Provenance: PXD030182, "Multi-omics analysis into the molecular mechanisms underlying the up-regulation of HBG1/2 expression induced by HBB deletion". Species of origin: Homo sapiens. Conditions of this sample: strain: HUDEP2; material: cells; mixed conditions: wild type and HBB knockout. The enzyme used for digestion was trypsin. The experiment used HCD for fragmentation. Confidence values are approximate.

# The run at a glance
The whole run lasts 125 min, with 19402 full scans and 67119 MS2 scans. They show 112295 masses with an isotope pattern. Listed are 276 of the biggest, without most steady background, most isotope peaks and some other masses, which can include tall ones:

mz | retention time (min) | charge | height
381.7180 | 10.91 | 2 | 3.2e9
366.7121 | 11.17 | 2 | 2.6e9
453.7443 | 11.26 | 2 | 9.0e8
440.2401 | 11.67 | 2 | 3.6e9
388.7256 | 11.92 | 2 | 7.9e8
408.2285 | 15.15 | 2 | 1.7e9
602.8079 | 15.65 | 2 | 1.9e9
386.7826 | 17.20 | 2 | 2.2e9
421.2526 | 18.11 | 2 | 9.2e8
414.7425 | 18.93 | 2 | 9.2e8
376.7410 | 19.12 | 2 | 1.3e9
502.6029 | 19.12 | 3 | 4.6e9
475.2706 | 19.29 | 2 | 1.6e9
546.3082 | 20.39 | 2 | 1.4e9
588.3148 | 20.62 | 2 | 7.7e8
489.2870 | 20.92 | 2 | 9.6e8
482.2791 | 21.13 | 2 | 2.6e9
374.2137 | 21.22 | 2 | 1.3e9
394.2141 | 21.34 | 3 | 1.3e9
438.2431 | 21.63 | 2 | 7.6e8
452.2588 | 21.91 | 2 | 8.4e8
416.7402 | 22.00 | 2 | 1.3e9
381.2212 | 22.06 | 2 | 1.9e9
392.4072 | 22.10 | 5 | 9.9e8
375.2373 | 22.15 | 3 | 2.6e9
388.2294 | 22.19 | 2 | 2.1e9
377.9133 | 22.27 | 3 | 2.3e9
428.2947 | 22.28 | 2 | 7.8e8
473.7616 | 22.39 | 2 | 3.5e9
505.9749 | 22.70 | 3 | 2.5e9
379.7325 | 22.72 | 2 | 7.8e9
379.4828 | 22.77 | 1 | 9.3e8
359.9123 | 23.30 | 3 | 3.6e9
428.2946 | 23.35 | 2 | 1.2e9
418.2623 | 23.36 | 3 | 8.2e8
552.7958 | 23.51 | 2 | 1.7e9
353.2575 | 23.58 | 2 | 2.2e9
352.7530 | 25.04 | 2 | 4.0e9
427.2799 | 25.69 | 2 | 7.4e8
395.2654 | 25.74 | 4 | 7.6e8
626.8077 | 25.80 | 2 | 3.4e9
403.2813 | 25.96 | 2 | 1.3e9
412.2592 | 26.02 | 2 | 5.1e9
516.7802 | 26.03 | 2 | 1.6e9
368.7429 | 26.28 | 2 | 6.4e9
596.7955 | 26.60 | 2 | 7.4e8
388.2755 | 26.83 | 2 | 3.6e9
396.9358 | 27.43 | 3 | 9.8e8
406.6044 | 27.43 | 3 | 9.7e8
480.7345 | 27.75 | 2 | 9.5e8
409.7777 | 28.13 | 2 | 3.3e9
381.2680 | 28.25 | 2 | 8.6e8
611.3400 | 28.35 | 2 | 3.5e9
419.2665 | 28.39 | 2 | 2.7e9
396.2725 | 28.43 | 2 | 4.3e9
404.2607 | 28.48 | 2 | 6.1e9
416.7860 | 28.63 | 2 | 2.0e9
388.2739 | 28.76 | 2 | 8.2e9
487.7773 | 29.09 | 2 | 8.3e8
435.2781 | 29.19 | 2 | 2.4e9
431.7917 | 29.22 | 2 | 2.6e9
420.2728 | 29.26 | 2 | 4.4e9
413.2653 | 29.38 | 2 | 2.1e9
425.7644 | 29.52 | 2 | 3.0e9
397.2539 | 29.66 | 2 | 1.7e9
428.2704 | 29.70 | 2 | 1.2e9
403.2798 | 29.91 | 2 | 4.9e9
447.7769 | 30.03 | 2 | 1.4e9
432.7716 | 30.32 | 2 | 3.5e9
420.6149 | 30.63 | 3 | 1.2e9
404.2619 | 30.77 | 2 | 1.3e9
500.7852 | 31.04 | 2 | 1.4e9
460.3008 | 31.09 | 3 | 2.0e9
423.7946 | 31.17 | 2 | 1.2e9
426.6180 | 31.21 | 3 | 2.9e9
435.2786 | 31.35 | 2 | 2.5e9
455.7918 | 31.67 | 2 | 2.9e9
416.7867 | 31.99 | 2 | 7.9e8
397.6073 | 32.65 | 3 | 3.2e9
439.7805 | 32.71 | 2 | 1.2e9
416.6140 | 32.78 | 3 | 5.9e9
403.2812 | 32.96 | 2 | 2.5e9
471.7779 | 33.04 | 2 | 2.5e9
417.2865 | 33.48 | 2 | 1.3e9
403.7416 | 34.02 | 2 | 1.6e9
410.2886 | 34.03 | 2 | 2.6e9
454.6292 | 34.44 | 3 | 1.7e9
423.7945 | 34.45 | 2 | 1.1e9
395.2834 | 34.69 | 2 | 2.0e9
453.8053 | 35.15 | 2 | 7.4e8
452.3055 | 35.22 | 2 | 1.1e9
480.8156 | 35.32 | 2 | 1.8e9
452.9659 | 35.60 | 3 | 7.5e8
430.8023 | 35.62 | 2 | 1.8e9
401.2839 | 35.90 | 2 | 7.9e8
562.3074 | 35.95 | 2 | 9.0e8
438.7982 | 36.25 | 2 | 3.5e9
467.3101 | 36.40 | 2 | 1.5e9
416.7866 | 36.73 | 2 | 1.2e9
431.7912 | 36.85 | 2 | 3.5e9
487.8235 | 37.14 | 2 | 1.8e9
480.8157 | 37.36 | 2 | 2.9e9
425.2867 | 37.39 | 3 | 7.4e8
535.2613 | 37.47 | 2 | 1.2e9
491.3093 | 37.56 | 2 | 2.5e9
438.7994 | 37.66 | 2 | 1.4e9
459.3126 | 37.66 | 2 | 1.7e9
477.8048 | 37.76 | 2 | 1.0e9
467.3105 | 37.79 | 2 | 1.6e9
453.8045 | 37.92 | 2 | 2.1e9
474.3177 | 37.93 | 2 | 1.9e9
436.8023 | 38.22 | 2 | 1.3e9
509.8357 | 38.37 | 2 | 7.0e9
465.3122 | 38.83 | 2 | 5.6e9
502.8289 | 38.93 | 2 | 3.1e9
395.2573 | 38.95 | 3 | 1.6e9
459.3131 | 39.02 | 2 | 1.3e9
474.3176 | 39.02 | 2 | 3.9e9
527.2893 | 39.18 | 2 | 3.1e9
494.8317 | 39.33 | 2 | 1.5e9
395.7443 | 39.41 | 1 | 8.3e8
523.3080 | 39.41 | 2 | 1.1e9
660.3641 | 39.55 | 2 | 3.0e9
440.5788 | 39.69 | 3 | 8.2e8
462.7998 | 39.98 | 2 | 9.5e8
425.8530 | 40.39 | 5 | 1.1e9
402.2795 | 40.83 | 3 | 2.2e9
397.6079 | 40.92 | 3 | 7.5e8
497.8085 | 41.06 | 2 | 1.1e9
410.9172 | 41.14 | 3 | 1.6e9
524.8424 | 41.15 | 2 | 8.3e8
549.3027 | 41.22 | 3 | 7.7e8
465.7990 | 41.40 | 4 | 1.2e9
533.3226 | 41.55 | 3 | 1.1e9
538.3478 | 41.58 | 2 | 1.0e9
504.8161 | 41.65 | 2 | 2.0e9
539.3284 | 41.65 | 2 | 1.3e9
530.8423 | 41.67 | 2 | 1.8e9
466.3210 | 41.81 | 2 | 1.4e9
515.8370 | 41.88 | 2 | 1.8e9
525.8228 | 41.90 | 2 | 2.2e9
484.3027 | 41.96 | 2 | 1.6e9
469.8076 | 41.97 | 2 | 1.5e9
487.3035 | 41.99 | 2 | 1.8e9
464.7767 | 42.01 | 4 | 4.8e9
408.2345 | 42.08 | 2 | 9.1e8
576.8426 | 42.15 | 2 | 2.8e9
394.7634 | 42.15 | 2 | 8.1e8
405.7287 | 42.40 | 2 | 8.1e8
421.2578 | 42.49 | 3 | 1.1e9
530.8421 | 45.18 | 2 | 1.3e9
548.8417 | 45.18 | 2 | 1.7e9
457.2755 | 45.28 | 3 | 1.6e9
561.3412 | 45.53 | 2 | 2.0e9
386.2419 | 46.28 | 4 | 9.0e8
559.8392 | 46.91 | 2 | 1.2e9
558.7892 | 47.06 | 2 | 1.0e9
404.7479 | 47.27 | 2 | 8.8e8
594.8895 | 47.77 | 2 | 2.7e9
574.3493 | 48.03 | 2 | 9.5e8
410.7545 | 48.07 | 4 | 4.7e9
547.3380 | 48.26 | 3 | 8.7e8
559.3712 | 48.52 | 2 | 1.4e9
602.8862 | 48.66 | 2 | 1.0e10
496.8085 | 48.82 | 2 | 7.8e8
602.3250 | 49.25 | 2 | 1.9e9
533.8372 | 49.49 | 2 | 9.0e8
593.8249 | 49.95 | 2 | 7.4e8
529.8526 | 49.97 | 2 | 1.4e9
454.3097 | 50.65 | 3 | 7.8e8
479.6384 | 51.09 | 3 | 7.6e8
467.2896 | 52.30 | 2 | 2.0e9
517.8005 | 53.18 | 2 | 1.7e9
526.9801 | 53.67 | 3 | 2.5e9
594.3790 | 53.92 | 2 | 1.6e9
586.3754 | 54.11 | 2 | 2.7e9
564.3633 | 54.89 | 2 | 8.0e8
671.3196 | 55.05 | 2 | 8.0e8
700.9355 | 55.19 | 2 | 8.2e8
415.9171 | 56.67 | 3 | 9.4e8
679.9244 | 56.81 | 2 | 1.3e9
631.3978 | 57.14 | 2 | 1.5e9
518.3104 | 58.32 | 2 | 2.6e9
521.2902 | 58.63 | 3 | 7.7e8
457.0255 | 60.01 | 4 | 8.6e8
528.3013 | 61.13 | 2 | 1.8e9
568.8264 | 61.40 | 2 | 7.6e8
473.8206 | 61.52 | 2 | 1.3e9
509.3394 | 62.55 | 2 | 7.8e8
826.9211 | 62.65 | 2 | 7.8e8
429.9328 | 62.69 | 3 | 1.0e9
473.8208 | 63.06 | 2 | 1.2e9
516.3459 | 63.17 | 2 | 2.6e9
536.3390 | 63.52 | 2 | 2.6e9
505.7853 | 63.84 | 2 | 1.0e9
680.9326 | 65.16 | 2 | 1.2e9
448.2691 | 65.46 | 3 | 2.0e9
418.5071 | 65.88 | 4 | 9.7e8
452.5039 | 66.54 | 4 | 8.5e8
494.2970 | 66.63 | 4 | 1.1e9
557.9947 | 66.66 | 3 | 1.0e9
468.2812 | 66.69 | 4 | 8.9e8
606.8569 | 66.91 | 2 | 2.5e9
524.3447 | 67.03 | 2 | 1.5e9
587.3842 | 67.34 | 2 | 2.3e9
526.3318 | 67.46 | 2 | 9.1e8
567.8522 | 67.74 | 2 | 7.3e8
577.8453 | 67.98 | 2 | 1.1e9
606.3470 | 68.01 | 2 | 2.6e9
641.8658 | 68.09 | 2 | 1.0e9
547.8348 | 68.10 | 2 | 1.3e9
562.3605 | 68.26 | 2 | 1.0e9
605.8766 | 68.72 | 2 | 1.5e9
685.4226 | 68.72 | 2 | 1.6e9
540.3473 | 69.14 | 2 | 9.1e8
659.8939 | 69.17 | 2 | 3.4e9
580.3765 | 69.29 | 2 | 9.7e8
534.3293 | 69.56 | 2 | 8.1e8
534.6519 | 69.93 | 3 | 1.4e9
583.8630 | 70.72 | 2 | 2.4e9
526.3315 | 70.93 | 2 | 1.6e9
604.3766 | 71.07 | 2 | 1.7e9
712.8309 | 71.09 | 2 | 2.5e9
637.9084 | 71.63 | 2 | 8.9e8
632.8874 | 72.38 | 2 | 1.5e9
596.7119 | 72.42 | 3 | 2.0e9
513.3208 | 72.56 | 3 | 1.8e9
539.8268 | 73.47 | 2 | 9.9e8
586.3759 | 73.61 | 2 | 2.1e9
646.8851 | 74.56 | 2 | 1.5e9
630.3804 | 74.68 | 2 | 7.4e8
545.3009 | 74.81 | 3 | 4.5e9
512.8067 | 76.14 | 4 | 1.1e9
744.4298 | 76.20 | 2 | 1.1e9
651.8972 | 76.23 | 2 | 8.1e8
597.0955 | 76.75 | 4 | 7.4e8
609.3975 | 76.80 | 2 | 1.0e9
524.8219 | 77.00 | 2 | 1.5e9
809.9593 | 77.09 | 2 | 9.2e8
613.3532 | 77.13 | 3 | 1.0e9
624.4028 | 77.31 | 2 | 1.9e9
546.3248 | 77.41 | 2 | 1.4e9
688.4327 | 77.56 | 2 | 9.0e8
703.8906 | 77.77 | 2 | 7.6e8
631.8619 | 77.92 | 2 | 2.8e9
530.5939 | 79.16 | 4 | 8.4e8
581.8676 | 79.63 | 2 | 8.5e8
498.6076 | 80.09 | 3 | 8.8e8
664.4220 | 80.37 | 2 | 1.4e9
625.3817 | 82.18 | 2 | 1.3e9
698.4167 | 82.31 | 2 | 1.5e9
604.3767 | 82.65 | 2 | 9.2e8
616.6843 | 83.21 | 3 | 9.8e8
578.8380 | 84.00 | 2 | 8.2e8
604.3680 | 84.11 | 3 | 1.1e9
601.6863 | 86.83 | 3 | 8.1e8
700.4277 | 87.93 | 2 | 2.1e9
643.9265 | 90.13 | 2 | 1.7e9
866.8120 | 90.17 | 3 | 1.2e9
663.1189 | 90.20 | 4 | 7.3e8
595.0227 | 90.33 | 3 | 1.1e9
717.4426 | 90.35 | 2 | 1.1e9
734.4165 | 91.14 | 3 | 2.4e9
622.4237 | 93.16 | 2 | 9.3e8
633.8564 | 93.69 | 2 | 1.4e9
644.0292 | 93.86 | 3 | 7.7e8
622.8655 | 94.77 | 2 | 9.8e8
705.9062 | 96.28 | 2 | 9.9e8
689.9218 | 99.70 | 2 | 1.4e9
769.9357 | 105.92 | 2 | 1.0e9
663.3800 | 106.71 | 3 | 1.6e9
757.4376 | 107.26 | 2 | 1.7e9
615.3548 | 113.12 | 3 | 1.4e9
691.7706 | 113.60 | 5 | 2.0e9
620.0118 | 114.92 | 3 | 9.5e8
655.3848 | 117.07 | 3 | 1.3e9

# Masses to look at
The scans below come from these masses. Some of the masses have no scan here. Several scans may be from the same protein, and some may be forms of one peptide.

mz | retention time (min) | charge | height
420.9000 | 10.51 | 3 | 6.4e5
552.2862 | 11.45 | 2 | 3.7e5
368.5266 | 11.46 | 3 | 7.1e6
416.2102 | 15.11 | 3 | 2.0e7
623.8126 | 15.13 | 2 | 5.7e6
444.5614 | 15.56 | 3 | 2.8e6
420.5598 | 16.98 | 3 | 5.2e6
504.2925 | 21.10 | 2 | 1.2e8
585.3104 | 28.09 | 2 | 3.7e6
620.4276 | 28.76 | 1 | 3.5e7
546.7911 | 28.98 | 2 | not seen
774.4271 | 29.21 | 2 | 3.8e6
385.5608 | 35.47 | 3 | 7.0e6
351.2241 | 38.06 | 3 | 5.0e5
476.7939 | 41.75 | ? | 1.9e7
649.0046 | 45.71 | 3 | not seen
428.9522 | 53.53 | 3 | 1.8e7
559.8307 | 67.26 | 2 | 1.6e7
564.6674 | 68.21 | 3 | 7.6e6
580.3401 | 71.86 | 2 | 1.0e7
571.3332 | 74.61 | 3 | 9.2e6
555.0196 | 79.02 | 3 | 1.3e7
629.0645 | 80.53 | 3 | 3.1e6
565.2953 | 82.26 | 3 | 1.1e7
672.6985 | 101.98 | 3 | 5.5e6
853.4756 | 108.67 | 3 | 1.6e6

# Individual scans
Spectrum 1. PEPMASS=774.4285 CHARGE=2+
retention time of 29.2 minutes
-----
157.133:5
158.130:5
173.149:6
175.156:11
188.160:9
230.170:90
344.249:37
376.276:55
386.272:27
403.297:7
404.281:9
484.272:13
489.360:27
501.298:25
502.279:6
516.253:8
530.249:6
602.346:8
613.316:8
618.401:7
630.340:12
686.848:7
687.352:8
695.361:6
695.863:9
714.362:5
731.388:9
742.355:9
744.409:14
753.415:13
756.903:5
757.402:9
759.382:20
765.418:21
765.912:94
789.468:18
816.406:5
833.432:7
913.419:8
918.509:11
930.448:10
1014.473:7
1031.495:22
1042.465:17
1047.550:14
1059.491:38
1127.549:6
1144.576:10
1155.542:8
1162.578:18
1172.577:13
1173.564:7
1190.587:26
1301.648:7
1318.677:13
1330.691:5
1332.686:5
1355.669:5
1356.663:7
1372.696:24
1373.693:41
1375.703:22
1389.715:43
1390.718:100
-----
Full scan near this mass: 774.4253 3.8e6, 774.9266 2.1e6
Labelled peaks: 765.91 is p-NH3++, 230.17 is cleaved tag, 376.28 is y1, 1059.49 is b7, 489.36 is y2, 386.27 is b1, 501.30 is b2, 1031.50 is a7, 765.42 is p-H2O++, 759.38 is b4, 789.47 is y5, 1162.58 is y8, 1042.47 is b7-NH3, 1047.55 is y7, 484.27 is b2-NH3, 1172.58 is b8, 630.34 is b3, 918.51 is y6, 930.45 is b6, 1144.58 is y8-H2O, 742.36 is b4-NH3, 731.39 is a4, 913.42 is b6-NH3, 1155.54 is b8-NH3, 613.32 is b3-NH3, 602.35 is a3, 618.40 is y3, 530.25 is b7++, 816.41 is b5
Putative IDs:
- (+229.16)-RDEEGNEIK(+229.16) (prob. 99%)
From: RNA polymerase-associated protein LEO1 (LEO1, Q8WVC0)

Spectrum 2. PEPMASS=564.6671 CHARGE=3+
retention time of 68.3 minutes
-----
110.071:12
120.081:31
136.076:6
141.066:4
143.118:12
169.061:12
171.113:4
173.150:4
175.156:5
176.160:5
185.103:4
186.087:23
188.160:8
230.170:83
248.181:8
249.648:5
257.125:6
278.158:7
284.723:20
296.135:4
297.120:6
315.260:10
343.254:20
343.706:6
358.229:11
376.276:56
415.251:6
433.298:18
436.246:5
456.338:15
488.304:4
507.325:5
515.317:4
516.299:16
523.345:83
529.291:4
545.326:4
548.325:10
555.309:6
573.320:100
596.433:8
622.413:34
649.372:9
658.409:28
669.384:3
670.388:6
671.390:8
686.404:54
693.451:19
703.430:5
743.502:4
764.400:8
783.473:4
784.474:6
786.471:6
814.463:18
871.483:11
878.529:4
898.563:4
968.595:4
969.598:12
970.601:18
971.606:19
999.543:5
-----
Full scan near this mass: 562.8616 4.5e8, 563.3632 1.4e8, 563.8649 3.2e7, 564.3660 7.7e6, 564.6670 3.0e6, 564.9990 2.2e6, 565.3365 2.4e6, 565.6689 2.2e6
Labelled peaks: 573.32 is b4, 230.17 is cleaved tag, 523.35 is y2, 376.28 is y1, 686.40 is b5, 622.41 is y3, 120.08 is F immonium, 658.41 is a5, 186.09 is internal QG, 693.45 is y4, 814.46 is b6, 516.30 is b3, 143.12 is internal GL-CO, 871.48 is b7, 358.23 is b1, 257.13 is internal GQA, 786.47 is a6, 555.31 is b4-H2O, 415.25 is b2, 999.54 is b8, 488.30 is a3, 878.53 is y6, 545.33 is a4, 171.11 is internal GL, 669.38 is b5-NH3
Putative IDs:
- (+229.16)-QGTGLQGQAVFK(+229.16) (prob. 99%)
From: RNA polymerase-associated protein LEO1 (LEO1, Q8WVC0)

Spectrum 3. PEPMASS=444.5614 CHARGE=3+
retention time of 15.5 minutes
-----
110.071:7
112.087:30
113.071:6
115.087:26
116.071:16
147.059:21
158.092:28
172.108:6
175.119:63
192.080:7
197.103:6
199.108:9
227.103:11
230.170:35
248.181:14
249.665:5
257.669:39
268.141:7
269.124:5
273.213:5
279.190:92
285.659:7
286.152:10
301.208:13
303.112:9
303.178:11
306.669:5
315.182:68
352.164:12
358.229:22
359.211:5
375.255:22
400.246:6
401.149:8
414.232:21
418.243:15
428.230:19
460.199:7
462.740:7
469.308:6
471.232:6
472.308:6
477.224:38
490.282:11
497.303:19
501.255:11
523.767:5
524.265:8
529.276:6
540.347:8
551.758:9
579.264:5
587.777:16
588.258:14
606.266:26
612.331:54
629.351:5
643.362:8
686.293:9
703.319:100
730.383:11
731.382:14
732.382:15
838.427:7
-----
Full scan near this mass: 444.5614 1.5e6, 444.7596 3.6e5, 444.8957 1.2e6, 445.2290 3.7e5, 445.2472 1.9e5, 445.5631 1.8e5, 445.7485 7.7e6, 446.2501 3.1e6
Labelled peaks: 703.32 is y5, 315.18 is b4++, 175.12 is y1, 612.33 is b4-NH3, 257.67 is b3++, 477.22 is y3, 230.17 is cleaved tag, 112.09 is R-NH3 immonium, 158.09 is y1-NH3, 606.27 is y4, 358.23 is b2, 428.23 is b6++, 497.30 is b3-NH3, 588.26 is y4-H2O, 301.21 is b1, 352.16 is y5++, 303.18 is y2, 227.10 is internal PE, 286.15 is y2-NH3, 686.29 is y5-NH3, 303.11 is internal C[+71.0371]Q, 199.11 is internal PE-CO, 401.15 is internal PEC[+71.0371], 460.20 is y3-NH3, 838.43 is b6-NH3, 273.21 is a1, 629.35 is b4, 306.67 is b4-NH3++
Putative IDs:
- [+229.1629]-AGRDPEC[+71.0371]QR (prob. 90%)
From: RNA polymerase-associated protein LEO1 (LEO1, Q8WVC0)

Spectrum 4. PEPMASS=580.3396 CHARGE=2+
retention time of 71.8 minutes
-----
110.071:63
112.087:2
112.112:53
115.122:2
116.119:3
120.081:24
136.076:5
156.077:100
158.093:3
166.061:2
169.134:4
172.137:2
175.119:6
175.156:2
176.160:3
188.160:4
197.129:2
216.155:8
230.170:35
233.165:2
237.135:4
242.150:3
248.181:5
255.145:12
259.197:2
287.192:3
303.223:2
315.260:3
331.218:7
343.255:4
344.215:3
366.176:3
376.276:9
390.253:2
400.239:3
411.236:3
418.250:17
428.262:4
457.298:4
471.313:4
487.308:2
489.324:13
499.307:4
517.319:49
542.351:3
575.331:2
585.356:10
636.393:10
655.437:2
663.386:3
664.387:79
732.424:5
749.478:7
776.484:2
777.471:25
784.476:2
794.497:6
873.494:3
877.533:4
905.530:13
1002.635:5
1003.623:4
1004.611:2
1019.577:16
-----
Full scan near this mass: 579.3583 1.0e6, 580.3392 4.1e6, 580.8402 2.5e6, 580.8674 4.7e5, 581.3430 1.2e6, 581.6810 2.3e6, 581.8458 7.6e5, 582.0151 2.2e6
Labelled peaks: 156.08 is y1, 664.39 is b4, 110.07 is H immonium, 517.32 is b3, 230.17 is cleaved tag, 777.47 is b5, 120.08 is F immonium, 418.25 is b2, 905.53 is b6, 489.32 is a3, 255.15 is y2, 636.39 is a4, 331.22 is b1, 749.48 is a5, 237.14 is y2-H2O, 499.31 is b3-H2O, 877.53 is a6, 366.18 is y3-NH3, 242.15 is internal IQ, 400.24 is b2-H2O, 390.25 is a2, 303.22 is a1
Putative IDs:
- (+229.16)-TSVFIQVH (prob. 99%)
From: Alpha-globin transcription factor CP2 (TFCP2, Q12800)

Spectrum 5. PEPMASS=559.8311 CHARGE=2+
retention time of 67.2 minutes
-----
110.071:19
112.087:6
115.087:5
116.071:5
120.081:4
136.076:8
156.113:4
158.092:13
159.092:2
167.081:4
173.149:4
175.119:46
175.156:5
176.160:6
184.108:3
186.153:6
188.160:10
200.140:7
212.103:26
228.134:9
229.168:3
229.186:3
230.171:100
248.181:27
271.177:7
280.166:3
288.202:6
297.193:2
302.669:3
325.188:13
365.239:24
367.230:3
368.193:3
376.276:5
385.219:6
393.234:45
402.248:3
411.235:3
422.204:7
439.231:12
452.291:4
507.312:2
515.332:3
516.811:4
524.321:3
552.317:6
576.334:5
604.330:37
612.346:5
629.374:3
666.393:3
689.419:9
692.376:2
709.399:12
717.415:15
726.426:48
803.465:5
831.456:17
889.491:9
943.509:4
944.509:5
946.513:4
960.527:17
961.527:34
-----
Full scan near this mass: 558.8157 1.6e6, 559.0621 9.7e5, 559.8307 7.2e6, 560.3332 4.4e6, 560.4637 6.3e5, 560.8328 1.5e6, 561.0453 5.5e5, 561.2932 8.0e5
Labelled peaks: 230.17 is cleaved tag, 726.43 is y6, 175.12 is y1, 393.23 is b1, 604.33 is b3, 212.10 is internal PN, 365.24 is a1, 831.46 is b5, 717.42 is b4, 325.19 is internal PNL, 158.09 is y1-NH3, 439.23 is internal PNLN, 709.40 is y6-NH3, 689.42 is a4, 228.13 is internal NL, 136.08 is Y immonium, 200.14 is internal NL-CO, 271.18 is y2-NH3, 552.32 is internal PNLNL, 112.09 is R-NH3 immonium, 288.20 is y2, 385.22 is y3-NH3, 576.33 is a3, 612.35 is y5-NH3, 803.47 is a5, 629.37 is y5, 402.25 is y3, 515.33 is y4, 184.11 is internal PN-CO
Putative IDs:
- (+229.16)-YPNLNLR (prob. 99%)
From: [F-actin]-monooxygenase MICAL1 (MICAL1, Q8TDZ2)

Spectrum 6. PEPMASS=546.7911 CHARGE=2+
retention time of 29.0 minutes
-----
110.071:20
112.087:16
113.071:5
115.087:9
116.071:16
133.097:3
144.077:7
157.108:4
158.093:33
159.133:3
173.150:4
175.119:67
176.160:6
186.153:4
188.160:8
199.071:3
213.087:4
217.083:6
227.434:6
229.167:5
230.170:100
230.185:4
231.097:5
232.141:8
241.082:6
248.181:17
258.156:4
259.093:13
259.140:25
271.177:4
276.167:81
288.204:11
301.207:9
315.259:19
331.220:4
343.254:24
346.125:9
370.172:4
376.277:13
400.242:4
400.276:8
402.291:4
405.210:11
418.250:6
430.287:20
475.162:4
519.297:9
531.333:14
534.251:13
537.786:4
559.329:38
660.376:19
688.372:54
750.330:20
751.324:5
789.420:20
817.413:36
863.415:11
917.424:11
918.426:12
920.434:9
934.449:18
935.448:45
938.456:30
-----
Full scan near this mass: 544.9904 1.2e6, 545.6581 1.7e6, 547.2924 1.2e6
Labelled peaks: 230.17 is cleaved tag, 276.17 is y2, 175.12 is y1, 688.37 is b4, 559.33 is b3, 817.41 is b5, 158.09 is y1-NH3, 259.14 is y2-NH3, 343.25 is b1, 750.33 is y6, 430.29 is b2, 789.42 is a5, 660.38 is a4, 315.26 is a1, 112.09 is R-NH3 immonium, 531.33 is a3, 534.25 is y4, 259.09 is internal EE, 405.21 is y3, 346.13 is internal SEE, 217.08 is internal SE, 241.08 is internal EE-H2O, 231.10 is internal ET, 157.11 is y1-H2O, 537.79 is p-H2O++, 258.16 is y2-H2O, 213.09 is internal ET-H2O, 402.29 is a2, 199.07 is internal SE-H2O
Putative IDs:
- (+229.16)-LSEEETR (prob. 99%)
From: Maternal embryonic leucine zipper kinase (MELK, Q14680)

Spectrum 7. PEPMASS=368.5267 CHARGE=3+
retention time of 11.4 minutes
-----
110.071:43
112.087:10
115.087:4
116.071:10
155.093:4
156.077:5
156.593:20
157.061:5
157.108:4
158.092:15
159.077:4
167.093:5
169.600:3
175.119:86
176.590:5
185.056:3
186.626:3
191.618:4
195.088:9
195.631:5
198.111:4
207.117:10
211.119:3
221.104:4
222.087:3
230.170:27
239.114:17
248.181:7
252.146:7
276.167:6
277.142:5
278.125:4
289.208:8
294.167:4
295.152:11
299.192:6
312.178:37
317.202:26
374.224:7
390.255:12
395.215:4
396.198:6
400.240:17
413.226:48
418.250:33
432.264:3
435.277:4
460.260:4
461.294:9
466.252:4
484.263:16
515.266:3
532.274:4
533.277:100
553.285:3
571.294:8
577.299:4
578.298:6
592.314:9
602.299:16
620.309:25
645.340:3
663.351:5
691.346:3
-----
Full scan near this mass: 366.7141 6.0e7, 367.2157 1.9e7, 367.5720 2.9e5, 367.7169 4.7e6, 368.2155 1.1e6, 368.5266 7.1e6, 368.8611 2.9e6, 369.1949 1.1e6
Labelled peaks: 533.28 is b3, 175.12 is y1, 413.23 is y3, 110.07 is H immonium, 312.18 is y2, 418.25 is b2, 230.17 is cleaved tag, 317.20 is b1, 620.31 is b4, 156.59 is y2++, 400.24 is b2-H2O, 239.11 is internal TH, 484.26 is y4, 602.30 is b4-H2O, 158.09 is y1-NH3, 390.26 is a2, 295.15 is y2-NH3, 112.09 is R-NH3 immonium, 207.12 is y3++, 592.31 is a4, 571.29 is y5, 289.21 is a1, 396.20 is y3-NH3, 663.35 is a5, 198.11 is y3-H2O++, 294.17 is y2-H2O, 157.11 is y1-H2O, 466.25 is y4-H2O, 395.22 is y3-H2O, 159.08 is internal SA, 221.10 is internal TH-H2O, 211.12 is internal TH-CO, 515.27 is b3-H2O, 691.35 is b5, 553.29 is y5-H2O
Putative IDs:
- (+229.16)-STDSATHR (prob. 99%)
From: RNA polymerase-associated protein LEO1 (LEO1, Q8WVC0)

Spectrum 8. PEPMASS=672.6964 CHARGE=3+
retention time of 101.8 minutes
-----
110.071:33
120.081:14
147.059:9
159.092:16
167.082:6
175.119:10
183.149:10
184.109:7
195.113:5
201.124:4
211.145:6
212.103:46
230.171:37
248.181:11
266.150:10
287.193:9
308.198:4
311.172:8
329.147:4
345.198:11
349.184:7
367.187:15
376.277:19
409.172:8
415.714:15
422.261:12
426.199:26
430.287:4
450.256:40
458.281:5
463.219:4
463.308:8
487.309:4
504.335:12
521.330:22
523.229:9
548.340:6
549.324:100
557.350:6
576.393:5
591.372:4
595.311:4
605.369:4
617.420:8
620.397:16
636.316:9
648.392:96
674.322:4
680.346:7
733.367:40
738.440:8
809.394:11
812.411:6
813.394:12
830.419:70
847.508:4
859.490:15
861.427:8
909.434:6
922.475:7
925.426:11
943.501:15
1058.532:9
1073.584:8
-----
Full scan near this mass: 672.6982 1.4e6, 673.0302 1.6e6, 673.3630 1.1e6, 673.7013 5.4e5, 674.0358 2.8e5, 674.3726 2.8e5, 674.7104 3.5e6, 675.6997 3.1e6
Labelled peaks: 549.32 is b3, 648.39 is b4, 830.42 is y7, 212.10 is internal PN, 733.37 is y6, 450.26 is b2, 230.17 is cleaved tag, 426.20 is internal PNVD, 521.33 is a3, 620.40 is a4, 367.19 is y6++, 943.50 is y8, 415.71 is y7++, 859.49 is b6, 813.39 is y7-NH3, 422.26 is a2, 175.12 is y1, 183.15 is internal LP-CO, 1058.53 is y9, 523.23 is y4, 636.32 is y5, 287.19 is b1, 1073.58 is b8, 311.17 is internal VPN, 184.11 is internal PN-CO, 349.18 is y3, 211.15 is internal LP, 812.41 is y7-H2O, 195.11 is internal PP, 308.20 is internal LPP, 329.15 is internal NVD
Putative IDs:
- [+229.1629]-GYVVPNVDLPPLC[+71.0371]SSR (prob. 90%)
From: Exosome complex component RRP43 (EXOSC8, Q96B26)

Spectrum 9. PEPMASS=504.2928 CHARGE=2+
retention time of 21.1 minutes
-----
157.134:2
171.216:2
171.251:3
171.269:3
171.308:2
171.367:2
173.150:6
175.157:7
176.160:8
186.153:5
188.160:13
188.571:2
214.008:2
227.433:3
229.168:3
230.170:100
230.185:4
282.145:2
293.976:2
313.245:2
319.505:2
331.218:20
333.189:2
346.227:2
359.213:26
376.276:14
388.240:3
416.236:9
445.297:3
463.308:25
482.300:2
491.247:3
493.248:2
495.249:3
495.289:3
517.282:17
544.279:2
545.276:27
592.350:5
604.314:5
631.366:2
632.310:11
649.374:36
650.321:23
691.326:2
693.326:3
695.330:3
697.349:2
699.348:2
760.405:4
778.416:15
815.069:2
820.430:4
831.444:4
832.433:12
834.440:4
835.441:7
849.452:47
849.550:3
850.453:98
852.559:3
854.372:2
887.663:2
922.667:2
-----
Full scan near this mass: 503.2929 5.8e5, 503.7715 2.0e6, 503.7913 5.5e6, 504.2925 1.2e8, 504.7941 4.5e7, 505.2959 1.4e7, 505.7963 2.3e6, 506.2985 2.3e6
Labelled peaks: none
Putative IDs: unidentified

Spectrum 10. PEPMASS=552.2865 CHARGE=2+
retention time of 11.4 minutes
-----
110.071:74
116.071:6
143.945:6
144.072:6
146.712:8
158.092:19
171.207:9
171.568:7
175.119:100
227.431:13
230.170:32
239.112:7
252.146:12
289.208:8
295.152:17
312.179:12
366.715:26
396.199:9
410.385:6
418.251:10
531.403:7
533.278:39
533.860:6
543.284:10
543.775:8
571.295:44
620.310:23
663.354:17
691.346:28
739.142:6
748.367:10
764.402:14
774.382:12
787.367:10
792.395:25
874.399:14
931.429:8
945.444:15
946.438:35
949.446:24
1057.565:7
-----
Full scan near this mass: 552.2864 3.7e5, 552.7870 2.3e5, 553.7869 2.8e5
The same neutral mass as scan 7, at another charge and at about the same time. The peaks in common include that scan's b2, b3, b4, b5, y1, y2 and y5.
Labelled peaks: 175.12 is y1, 110.07 is H immonium, 571.30 is y5, 533.28 is b3, 230.17 is cleaved tag, 691.35 is b5, 792.40 is b6, 620.31 is b4, 158.09 is y1-NH3, 663.35 is a5, 295.15 is y2-NH3, 764.40 is a6, 774.38 is b6-H2O, 312.18 is y2, 543.28 is p-H2O++, 418.25 is b2, 787.37 is y7, 396.20 is y3-NH3, 543.78 is p-NH3++, 289.21 is a1, 239.11 is internal TH
Putative IDs:
- (+229.16)-STDSATHR (prob. 99%)
From: RNA polymerase-associated protein LEO1 (LEO1, Q8WVC0)

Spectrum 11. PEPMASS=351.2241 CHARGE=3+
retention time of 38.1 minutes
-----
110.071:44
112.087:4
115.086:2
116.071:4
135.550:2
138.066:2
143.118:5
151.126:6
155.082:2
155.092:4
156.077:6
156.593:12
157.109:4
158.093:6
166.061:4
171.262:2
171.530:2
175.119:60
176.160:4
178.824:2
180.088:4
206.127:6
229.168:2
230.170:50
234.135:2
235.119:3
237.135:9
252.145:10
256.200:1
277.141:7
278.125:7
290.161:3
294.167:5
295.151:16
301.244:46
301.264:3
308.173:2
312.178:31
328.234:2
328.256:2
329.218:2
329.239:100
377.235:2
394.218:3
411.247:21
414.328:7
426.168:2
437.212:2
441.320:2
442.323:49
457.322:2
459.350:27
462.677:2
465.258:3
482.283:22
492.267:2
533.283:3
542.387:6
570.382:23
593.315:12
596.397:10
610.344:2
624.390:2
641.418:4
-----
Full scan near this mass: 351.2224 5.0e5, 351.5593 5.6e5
Labelled peaks: 329.24 is b1, 175.12 is y1, 230.17 is cleaved tag, 442.32 is b2, 301.24 is a1, 110.07 is H immonium, 312.18 is y2, 570.38 is b3, 482.28 is y4, 411.25 is y3, 295.15 is y2-NH3, 156.59 is y2++, 593.32 is y5-NH3, 237.14 is internal VH, 414.33 is a2, 158.09 is y1-NH3, 206.13 is y3++, 542.39 is a3, 294.17 is y2-H2O, 112.09 is R-NH3 immonium, 641.42 is b4, 157.11 is y1-H2O, 465.26 is y4-NH3, 394.22 is y3-NH3, 624.39 is b4-NH3, 308.17 is internal AVH, 610.34 is y5
Putative IDs:
- (+229.16)-VLQAVHR (prob. 99%)
From: Reticulon-2 (RTN2, O75298)

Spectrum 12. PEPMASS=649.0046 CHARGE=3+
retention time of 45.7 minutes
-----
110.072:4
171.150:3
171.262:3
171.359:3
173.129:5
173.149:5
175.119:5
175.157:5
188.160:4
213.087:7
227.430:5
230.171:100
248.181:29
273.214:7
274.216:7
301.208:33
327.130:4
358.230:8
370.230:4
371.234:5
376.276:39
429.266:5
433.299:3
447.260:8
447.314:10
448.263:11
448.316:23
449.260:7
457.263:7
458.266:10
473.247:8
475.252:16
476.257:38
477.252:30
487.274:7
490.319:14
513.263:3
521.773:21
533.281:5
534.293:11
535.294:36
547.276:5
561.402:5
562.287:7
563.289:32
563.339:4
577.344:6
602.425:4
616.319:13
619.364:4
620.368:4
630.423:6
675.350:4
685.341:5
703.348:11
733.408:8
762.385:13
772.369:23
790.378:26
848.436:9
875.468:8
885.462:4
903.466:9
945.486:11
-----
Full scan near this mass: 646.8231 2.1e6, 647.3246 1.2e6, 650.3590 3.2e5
Labelled peaks: 230.17 is cleaved tag, 376.28 is y1, 790.38 is b5, 772.37 is b5-H2O, 521.77 is y7++, 490.32 is y2, 762.39 is a5, 616.32 is b3, 703.35 is b4, 945.49 is y6, 848.44 is y5, 903.47 is b6, 875.47 is a6, 358.23 is b1, 733.41 is y4, 473.25 is y6++, 487.27 is b2, 685.34 is b4-H2O, 675.35 is a4, 885.46 is b6-H2O, 327.13 is internal PDN, 619.36 is y3, 513.26 is y7-NH3++
Putative IDs:
- (+229.16)-QEESSLPPDNENK(+229.16) (prob. 99%)
From: Alpha-globin transcription factor CP2 (TFCP2, Q12800)

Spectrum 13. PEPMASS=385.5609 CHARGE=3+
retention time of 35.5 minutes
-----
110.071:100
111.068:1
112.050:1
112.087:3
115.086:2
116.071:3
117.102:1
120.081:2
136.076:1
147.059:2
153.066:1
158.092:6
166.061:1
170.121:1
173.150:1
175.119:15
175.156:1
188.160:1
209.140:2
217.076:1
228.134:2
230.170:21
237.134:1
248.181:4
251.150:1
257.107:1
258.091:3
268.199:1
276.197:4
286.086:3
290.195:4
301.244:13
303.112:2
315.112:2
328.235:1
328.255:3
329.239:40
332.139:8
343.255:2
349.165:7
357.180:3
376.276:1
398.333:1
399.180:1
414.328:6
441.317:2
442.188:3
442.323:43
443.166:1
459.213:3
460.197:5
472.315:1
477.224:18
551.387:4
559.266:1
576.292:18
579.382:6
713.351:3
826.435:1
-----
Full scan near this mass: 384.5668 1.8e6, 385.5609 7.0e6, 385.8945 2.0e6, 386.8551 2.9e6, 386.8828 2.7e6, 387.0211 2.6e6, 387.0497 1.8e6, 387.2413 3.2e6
Labelled peaks: 110.07 is H immonium, 442.32 is b2, 329.24 is b1, 230.17 is cleaved tag, 576.29 is y4, 477.22 is y3, 175.12 is y1, 301.24 is a1, 332.14 is y2-NH3, 349.17 is y2, 158.09 is y1-NH3, 579.38 is b3, 414.33 is a2, 460.20 is y3-NH3, 290.20 is b3++, 551.39 is a3, 357.18 is y5++, 112.09 is R-NH3 immonium, 713.35 is y5, 459.21 is y3-H2O, 209.14 is internal HV-CO, 228.13 is internal VQ, 303.11 is internal QC[+71.0371], 559.27 is y4-NH3, 826.44 is y6, 251.15 is internal LH, 237.13 is internal HV
Putative IDs:
- [+229.1629]-VLHVQC[+71.0371]R (prob. 90%)
From: tRNA wybutosine-synthesizing protein 3 homolog (TYW3, Q6IPR3)

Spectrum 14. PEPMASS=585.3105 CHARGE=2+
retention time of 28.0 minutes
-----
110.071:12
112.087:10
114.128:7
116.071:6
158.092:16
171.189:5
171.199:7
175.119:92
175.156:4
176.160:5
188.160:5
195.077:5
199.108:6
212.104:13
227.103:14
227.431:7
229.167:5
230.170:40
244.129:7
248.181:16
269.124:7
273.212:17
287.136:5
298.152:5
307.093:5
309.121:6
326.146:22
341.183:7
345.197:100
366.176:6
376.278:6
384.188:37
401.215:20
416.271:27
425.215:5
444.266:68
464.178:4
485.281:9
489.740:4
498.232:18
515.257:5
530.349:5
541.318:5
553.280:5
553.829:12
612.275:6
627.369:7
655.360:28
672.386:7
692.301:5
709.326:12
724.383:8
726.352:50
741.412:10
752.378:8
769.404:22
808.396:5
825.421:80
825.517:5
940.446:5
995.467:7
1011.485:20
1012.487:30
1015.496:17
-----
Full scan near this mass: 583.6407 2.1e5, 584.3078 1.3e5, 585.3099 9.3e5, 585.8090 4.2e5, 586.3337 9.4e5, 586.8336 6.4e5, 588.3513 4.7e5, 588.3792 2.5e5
Labelled peaks: 345.20 is b1, 175.12 is y1, 825.42 is y7, 444.27 is b2, 726.35 is y6, 230.17 is cleaved tag, 384.19 is y3-NH3, 655.36 is b4, 416.27 is a2, 769.40 is b5, 326.15 is internal PNN, 401.22 is y3, 498.23 is y4-NH3, 158.09 is y1-NH3, 227.10 is internal PE, 212.10 is internal PN, 709.33 is y6-NH3, 112.09 is R-NH3 immonium, 741.41 is a5, 752.38 is b5-NH3, 627.37 is a4, 199.11 is internal PE-CO, 612.28 is y5-NH3, 425.22 is internal VPNN, 808.40 is y7-NH3, 541.32 is b3, 287.14 is y2-NH3, 515.26 is y4
Putative IDs:
- (+229.16)-DVPNNPER (prob. 99%)
From: E3 ubiquitin-protein ligase TRIM58 (TRIM58, Q8NG06)

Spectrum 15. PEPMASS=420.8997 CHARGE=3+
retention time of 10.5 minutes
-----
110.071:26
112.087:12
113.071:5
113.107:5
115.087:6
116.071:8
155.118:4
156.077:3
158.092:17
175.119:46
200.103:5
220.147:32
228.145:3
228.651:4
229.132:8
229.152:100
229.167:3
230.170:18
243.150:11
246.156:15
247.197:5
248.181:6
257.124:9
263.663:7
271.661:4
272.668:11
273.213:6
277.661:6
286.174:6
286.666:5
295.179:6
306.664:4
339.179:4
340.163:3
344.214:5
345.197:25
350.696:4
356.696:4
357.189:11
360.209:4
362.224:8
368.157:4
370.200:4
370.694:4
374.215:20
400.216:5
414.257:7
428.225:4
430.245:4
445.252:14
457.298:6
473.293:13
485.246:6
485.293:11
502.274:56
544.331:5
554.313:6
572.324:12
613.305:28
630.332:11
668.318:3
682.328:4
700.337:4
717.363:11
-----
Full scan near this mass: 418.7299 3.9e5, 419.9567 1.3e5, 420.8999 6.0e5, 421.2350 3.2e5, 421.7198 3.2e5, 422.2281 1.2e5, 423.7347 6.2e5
Labelled peaks: none
Putative IDs: unknown

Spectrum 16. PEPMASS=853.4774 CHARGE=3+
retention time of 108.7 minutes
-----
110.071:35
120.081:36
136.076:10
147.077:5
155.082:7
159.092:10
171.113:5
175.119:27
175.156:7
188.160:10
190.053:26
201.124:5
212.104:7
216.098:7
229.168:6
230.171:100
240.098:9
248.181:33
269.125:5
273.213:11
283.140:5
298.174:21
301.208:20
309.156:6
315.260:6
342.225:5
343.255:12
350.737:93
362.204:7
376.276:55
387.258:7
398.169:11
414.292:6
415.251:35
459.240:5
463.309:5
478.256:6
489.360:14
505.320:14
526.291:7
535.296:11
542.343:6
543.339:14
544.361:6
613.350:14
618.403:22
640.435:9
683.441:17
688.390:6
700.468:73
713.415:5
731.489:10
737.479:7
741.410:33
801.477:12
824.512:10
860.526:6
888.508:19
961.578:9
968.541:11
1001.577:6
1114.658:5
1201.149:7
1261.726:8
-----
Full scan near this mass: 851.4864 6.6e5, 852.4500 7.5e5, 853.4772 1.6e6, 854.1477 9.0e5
Labelled peaks: 230.17 is cleaved tag, 350.74 is y4++, 700.47 is y4, 120.08 is F immonium, 415.25 is b2, 741.41 is b5, 175.12 is y1, 301.21 is b1, 683.44 is y4-NH3, 613.35 is b4, 273.21 is a1, 968.54 is b7, 159.09 is W immonium, 1261.73 is y8, 387.26 is a2, 216.10 is internal NT, 212.10 is internal NP, 1001.58 is y6, 342.23 is y4-NH3++, 1114.66 is y7, 713.42 is a5, 201.12 is internal TV
Putative IDs:
- (+229.16)-ANPTQLNTVEFLWDPAK(+229.16)R (prob. 99%)
From: Alpha-globin transcription factor CP2 (TFCP2, Q12800)

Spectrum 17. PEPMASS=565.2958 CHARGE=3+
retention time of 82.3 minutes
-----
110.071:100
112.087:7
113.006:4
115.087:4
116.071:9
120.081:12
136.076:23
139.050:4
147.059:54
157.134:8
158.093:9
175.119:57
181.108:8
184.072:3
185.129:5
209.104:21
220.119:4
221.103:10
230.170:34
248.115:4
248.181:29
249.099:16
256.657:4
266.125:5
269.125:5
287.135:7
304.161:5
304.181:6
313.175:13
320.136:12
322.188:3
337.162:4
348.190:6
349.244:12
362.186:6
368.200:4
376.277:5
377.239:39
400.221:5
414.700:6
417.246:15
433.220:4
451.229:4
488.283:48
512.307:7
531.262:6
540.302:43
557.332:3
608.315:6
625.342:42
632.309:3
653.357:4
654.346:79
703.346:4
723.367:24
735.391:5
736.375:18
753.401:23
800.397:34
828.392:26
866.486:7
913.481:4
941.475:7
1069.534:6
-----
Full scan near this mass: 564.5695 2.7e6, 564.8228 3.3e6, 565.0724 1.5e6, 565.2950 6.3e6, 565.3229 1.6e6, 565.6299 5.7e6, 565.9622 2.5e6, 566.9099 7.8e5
Labelled peaks: 110.07 is H immonium, 654.35 is b3, 175.12 is y1, 488.28 is y4, 540.30 is b2, 625.34 is y5, 377.24 is b1, 230.17 is cleaved tag, 800.40 is a4, 828.39 is b4, 753.40 is y6, 136.08 is Y immonium, 209.10 is internal HA, 736.38 is y6-NH3, 417.25 is y3, 313.18 is y5++, 120.08 is F immonium, 349.24 is a1, 158.09 is y1-NH3, 181.11 is internal HA-CO, 157.13 is internal AL-CO, 512.31 is a2, 941.48 is b5, 287.14 is y2-NH3, 112.09 is R-NH3 immonium, 866.49 is y7, 608.32 is y5-NH3, 1069.53 is b6, 185.13 is internal AL, 735.39 is y6-H2O, 266.13 is internal QH, 304.16 is y2, 400.22 is y3-NH3, 451.23 is internal HALE, 337.16 is internal QHA, 913.48 is a5, 368.20 is y6-H2O++, 322.19 is internal HAL
Putative IDs:
- [+229.1629]-FYNC[+71.0371]LQHALER (prob. 90%)
From: tRNA wybutosine-synthesizing protein 3 homolog (TYW3, Q6IPR3)

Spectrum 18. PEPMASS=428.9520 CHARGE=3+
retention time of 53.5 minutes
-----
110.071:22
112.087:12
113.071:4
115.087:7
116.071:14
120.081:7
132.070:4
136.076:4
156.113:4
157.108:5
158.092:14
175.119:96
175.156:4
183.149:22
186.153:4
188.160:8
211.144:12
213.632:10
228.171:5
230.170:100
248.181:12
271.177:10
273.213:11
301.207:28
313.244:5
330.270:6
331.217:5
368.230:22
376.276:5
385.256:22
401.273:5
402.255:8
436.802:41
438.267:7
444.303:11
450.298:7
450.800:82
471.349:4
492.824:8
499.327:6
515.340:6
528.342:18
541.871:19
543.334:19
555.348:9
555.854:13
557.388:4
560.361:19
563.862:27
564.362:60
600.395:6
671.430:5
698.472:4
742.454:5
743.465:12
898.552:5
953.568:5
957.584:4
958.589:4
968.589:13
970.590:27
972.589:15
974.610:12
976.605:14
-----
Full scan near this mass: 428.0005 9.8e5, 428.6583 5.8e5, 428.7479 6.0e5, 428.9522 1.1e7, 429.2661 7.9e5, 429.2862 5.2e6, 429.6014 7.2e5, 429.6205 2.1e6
Labelled peaks: 230.17 is cleaved tag, 175.12 is y1, 450.80 is b4++, 301.21 is b1, 368.23 is y3-NH3, 385.26 is y3, 543.33 is b3, 158.09 is y1-NH3, 112.09 is R-NH3 immonium, 273.21 is a1, 271.18 is y2-NH3, 492.82 is y6++, 402.26 is a2, 515.34 is a3, 600.40 is internal ELK(+229.16), 499.33 is b5++, 157.11 is y1-H2O
Putative IDs:
- (+229.16)-AELK(+229.16)PLR (prob. 90%)
From: Biotin--protein ligase (HLCS, P50747)

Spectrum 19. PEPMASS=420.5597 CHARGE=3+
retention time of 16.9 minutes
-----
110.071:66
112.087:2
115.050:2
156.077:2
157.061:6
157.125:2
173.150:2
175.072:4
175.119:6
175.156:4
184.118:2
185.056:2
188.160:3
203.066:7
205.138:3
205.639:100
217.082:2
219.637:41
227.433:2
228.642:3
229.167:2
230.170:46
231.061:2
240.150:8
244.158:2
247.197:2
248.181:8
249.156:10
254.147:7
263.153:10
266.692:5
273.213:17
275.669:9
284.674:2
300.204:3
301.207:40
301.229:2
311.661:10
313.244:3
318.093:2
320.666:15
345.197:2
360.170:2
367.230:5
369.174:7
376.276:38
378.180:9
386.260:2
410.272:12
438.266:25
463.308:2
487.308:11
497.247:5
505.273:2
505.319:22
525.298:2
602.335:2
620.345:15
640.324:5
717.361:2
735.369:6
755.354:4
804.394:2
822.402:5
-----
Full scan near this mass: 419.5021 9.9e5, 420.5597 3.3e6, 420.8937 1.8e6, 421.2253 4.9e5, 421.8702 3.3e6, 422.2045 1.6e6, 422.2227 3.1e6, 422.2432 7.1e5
Labelled peaks: 110.07 is H immonium, 230.17 is cleaved tag, 219.64 is b2++, 301.21 is b1, 376.28 is y1, 438.27 is b2, 505.32 is y2, 273.21 is a1, 620.35 is y3, 320.67 is b4++, 410.27 is a2, 487.31 is y2-H2O, 311.66 is b4-H2O++, 263.15 is b3++, 378.18 is b5++, 254.15 is b3-H2O++, 369.17 is b5-H2O++, 203.07 is internal SD, 735.37 is y4, 822.40 is y5, 640.32 is b4, 755.35 is b5, 175.07 is internal SD-CO, 185.06 is internal SD-H2O, 602.34 is y3-H2O, 244.16 is y2-H2O++, 318.09 is internal SDD, 804.39 is y5-H2O, 525.30 is b3, 717.36 is y4-H2O, 231.06 is internal DD
Putative IDs:
- (+229.16)-AHSDDEK(+229.16) (prob. 99%)
From: RNA polymerase-associated protein LEO1 (LEO1, Q8WVC0)

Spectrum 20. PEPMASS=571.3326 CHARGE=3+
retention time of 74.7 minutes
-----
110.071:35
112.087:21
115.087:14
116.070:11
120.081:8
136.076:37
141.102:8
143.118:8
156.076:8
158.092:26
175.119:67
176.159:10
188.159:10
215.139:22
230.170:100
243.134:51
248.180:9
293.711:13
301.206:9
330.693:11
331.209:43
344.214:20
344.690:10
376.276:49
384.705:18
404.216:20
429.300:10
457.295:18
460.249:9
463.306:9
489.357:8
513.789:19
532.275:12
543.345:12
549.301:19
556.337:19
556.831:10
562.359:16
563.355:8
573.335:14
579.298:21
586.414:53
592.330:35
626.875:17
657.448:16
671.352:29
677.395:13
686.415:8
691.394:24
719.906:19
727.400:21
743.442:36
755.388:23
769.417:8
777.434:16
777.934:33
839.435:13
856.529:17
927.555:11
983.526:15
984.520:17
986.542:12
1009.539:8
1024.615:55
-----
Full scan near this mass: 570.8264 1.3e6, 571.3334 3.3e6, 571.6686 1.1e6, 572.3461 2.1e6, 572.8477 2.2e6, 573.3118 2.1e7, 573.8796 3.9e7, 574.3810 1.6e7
Labelled peaks: 230.17 is cleaved tag, 175.12 is y1, 1024.62 is y10, 331.21 is y3, 743.44 is y7, 671.35 is b3-NH3, 158.09 is y1-NH3, 691.39 is b10++, 112.09 is R-NH3 immonium, 404.22 is b1, 719.91 is b11++, 513.79 is b7++, 384.71 is b4-NH3++, 856.53 is y8, 626.88 is b9++, 573.34 is y5, 839.44 is b5-NH3, 532.28 is b2, 927.56 is y9, 344.69 is b3++, 460.25 is y4, 686.42 is y6, 1009.54 is b7-NH3
Putative IDs:
- [+229.1629]-C[+71.0371]QRPALGLLEGVR (prob. 90%)
From: E3 ubiquitin-protein ligase TRIM58 (TRIM58, Q8NG06)

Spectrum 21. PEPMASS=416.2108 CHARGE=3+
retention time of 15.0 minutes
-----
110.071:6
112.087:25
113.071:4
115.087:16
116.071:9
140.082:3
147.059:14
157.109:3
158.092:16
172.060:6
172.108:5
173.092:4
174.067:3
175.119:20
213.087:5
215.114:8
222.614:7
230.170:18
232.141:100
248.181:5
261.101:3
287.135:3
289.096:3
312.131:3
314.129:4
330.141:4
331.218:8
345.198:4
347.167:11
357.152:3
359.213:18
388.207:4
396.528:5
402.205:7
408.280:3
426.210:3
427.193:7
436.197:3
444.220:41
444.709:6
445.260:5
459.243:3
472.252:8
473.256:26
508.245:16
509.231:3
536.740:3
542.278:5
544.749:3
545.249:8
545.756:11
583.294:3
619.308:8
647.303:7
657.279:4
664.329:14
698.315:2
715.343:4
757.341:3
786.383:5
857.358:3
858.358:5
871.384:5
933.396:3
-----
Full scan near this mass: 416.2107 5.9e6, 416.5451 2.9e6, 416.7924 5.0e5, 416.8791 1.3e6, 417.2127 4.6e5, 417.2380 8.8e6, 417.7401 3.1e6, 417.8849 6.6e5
Labelled peaks: 232.14 is y2, 444.22 is y4, 473.26 is b2, 112.09 is R-NH3 immonium, 175.12 is y1, 359.21 is b1, 230.17 is cleaved tag, 508.25 is b6++, 158.09 is y1-NH3, 347.17 is y3, 215.11 is y2-NH3, 331.22 is a1, 619.31 is a3, 402.21 is b4++, 427.19 is y4-NH3, 222.61 is y4++, 647.30 is b3, 444.71 is y7++, 213.09 is internal PD, 445.26 is a2, 871.38 is y7-NH3, 786.38 is b4-NH3, 330.14 is y3-NH3, 289.10 is internal NC[+71.0371], 757.34 is y6-NH3, 583.29 is y5-NH3, 426.21 is y4-H2O, 436.20 is y7-NH3++, 261.10 is internal NC[+71.0371]-CO, 157.11 is y1-H2O
Putative IDs:
- [+229.1629]-ENC[+71.0371]RPDGR (prob. 90%)
From: Exosome complex component RRP43 (EXOSC8, Q96B26)

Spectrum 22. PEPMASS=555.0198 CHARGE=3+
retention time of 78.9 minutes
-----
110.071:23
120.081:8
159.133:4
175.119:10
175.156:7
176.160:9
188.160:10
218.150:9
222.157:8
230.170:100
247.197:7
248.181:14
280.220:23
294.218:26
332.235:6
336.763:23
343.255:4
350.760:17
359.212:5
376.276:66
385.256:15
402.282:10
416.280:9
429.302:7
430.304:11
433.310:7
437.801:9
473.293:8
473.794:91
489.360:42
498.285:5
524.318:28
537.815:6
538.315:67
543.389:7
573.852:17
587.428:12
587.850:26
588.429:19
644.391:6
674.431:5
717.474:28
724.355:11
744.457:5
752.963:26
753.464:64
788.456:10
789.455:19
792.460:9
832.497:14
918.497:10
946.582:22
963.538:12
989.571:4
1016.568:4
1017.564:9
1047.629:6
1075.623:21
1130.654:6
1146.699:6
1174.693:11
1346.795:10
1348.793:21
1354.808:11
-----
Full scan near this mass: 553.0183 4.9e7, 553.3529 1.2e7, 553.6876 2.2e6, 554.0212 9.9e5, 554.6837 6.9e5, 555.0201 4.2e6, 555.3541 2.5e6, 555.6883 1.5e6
Labelled peaks: 230.17 is cleaved tag, 473.79 is b4++, 538.32 is b5++, 376.28 is y1, 489.36 is y2, 717.47 is y4, 294.22 is b1++, 587.85 is b6++, 946.58 is b4, 1075.62 is b5, 588.43 is y3, 350.76 is b2++, 832.50 is y5, 963.54 is y6, 587.43 is b1, 1174.69 is b6, 416.28 is b3++, 1146.70 is a6, 644.39 is b7++, 1047.63 is a5
Putative IDs:
- (+229.16)-K(+229.16)LMDEVIK(+229.16) (prob. 99%)
From: Exosome complex component RRP43 (EXOSC8, Q96B26)

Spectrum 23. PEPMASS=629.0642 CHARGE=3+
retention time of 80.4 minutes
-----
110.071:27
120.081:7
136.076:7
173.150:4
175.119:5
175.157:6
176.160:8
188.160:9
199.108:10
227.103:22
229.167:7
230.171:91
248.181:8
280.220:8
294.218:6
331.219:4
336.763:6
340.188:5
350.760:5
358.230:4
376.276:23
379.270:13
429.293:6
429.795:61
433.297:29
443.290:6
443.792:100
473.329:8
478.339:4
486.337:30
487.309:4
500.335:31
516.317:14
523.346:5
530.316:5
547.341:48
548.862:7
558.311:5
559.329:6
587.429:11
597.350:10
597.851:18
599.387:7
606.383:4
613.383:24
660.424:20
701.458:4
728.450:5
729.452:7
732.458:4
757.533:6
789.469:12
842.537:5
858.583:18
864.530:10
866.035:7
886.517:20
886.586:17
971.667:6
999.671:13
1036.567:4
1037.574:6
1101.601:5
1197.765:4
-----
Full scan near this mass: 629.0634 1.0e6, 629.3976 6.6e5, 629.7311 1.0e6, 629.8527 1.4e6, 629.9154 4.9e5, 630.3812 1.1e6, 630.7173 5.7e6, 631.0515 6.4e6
Labelled peaks: 443.79 is b4++, 230.17 is cleaved tag, 547.34 is y3, 500.34 is b5++, 433.30 is y2, 613.38 is b7++, 376.28 is y1, 227.10 is internal PE, 660.42 is y4, 886.52 is y6, 858.58 is a4, 886.59 is b4, 999.67 is b5, 379.27 is b3++, 789.47 is y5, 587.43 is b1, 199.11 is internal PE-CO, 548.86 is b6++, 971.67 is a5, 294.22 is b1++, 757.53 is b3, 530.32 is y3-NH3, 350.76 is b2++, 340.19 is internal ELP
Putative IDs:
- (+229.16)-K(+229.16)LGELPEINGK(+229.16) (prob. 99%)
From: Alpha-globin transcription factor CP2 (TFCP2, Q12800)

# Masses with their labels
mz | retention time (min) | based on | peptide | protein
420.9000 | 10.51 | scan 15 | no label | -
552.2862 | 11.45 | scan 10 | (+229.16)-STDSATHR | LEO1
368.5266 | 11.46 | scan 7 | (+229.16)-STDSATHR | LEO1
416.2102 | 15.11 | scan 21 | [+229.1629]-ENC[+71.0371]RPDGR | EXOSC8
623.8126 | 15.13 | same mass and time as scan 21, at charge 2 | [+229.1629]-ENC[+71.0371]RPDGR | EXOSC8
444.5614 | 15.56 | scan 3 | [+229.1629]-AGRDPEC[+71.0371]QR | LEO1
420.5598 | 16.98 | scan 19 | (+229.16)-AHSDDEK(+229.16) | LEO1
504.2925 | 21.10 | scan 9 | no label | -
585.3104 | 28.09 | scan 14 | (+229.16)-DVPNNPER | TRIM58
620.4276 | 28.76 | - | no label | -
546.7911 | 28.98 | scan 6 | (+229.16)-LSEEETR | MELK
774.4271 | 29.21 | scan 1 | (+229.16)-RDEEGNEIK(+229.16) | LEO1
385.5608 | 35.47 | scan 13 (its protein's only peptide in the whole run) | [+229.1629]-VLHVQC[+71.0371]R | TYW3 (rests on one peptide)
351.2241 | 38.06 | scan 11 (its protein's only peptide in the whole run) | (+229.16)-VLQAVHR | RTN2 (rests on one peptide)
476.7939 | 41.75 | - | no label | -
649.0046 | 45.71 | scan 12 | (+229.16)-QEESSLPPDNENK(+229.16) | TFCP2
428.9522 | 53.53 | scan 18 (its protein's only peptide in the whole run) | (+229.16)-AELK(+229.16)PLR | HLCS (rests on one peptide)
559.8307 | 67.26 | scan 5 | (+229.16)-YPNLNLR | MICAL1
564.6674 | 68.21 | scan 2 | (+229.16)-QGTGLQGQAVFK(+229.16) | LEO1
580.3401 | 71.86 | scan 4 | (+229.16)-TSVFIQVH | TFCP2
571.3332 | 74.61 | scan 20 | [+229.1629]-C[+71.0371]QRPALGLLEGVR | TRIM58
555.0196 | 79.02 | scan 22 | (+229.16)-K(+229.16)LMDEVIK(+229.16) | EXOSC8
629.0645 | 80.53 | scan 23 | (+229.16)-K(+229.16)LGELPEINGK(+229.16) | TFCP2
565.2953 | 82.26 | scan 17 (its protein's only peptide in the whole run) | [+229.1629]-FYNC[+71.0371]LQHALER | TYW3 (rests on one peptide)
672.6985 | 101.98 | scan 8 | [+229.1629]-GYVVPNVDLPPLC[+71.0371]SSR | EXOSC8
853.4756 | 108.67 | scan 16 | (+229.16)-ANPTQLNTVEFLWDPAK(+229.16)R | TFCP2

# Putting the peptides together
- Scans 1, 2, 3, 7, 10 and 19: 5 peptides of RNA polymerase-associated protein LEO1 (LEO1, Q8WVC0). These scans cover residues 138-144, 426-434, 475-486, 495-502 and 524-532 of its 666 residues.
- Scans 4, 12, 16 and 23: 4 peptides of Alpha-globin transcription factor CP2 (TFCP2, Q12800). These scans cover residues 51-63, 104-114 and 165-190 of its 502 residues.
- Scans 8, 21 and 22: 3 peptides of Exosome complex component RRP43 (EXOSC8, Q96B26). These scans cover residues 20-27, 77-92 and 264-271 of its 276 residues.
- Scans 13 and 17: 2 peptides of tRNA wybutosine-synthesizing protein 3 homolog (TYW3, Q6IPR3). These scans cover residues 104-110 and 188-198 of its 259 residues.
- Scans 14 and 20: 2 peptides of E3 ubiquitin-protein ligase TRIM58 (TRIM58, Q8NG06). These scans cover residues 240-252 and 321-328 of its 486 residues.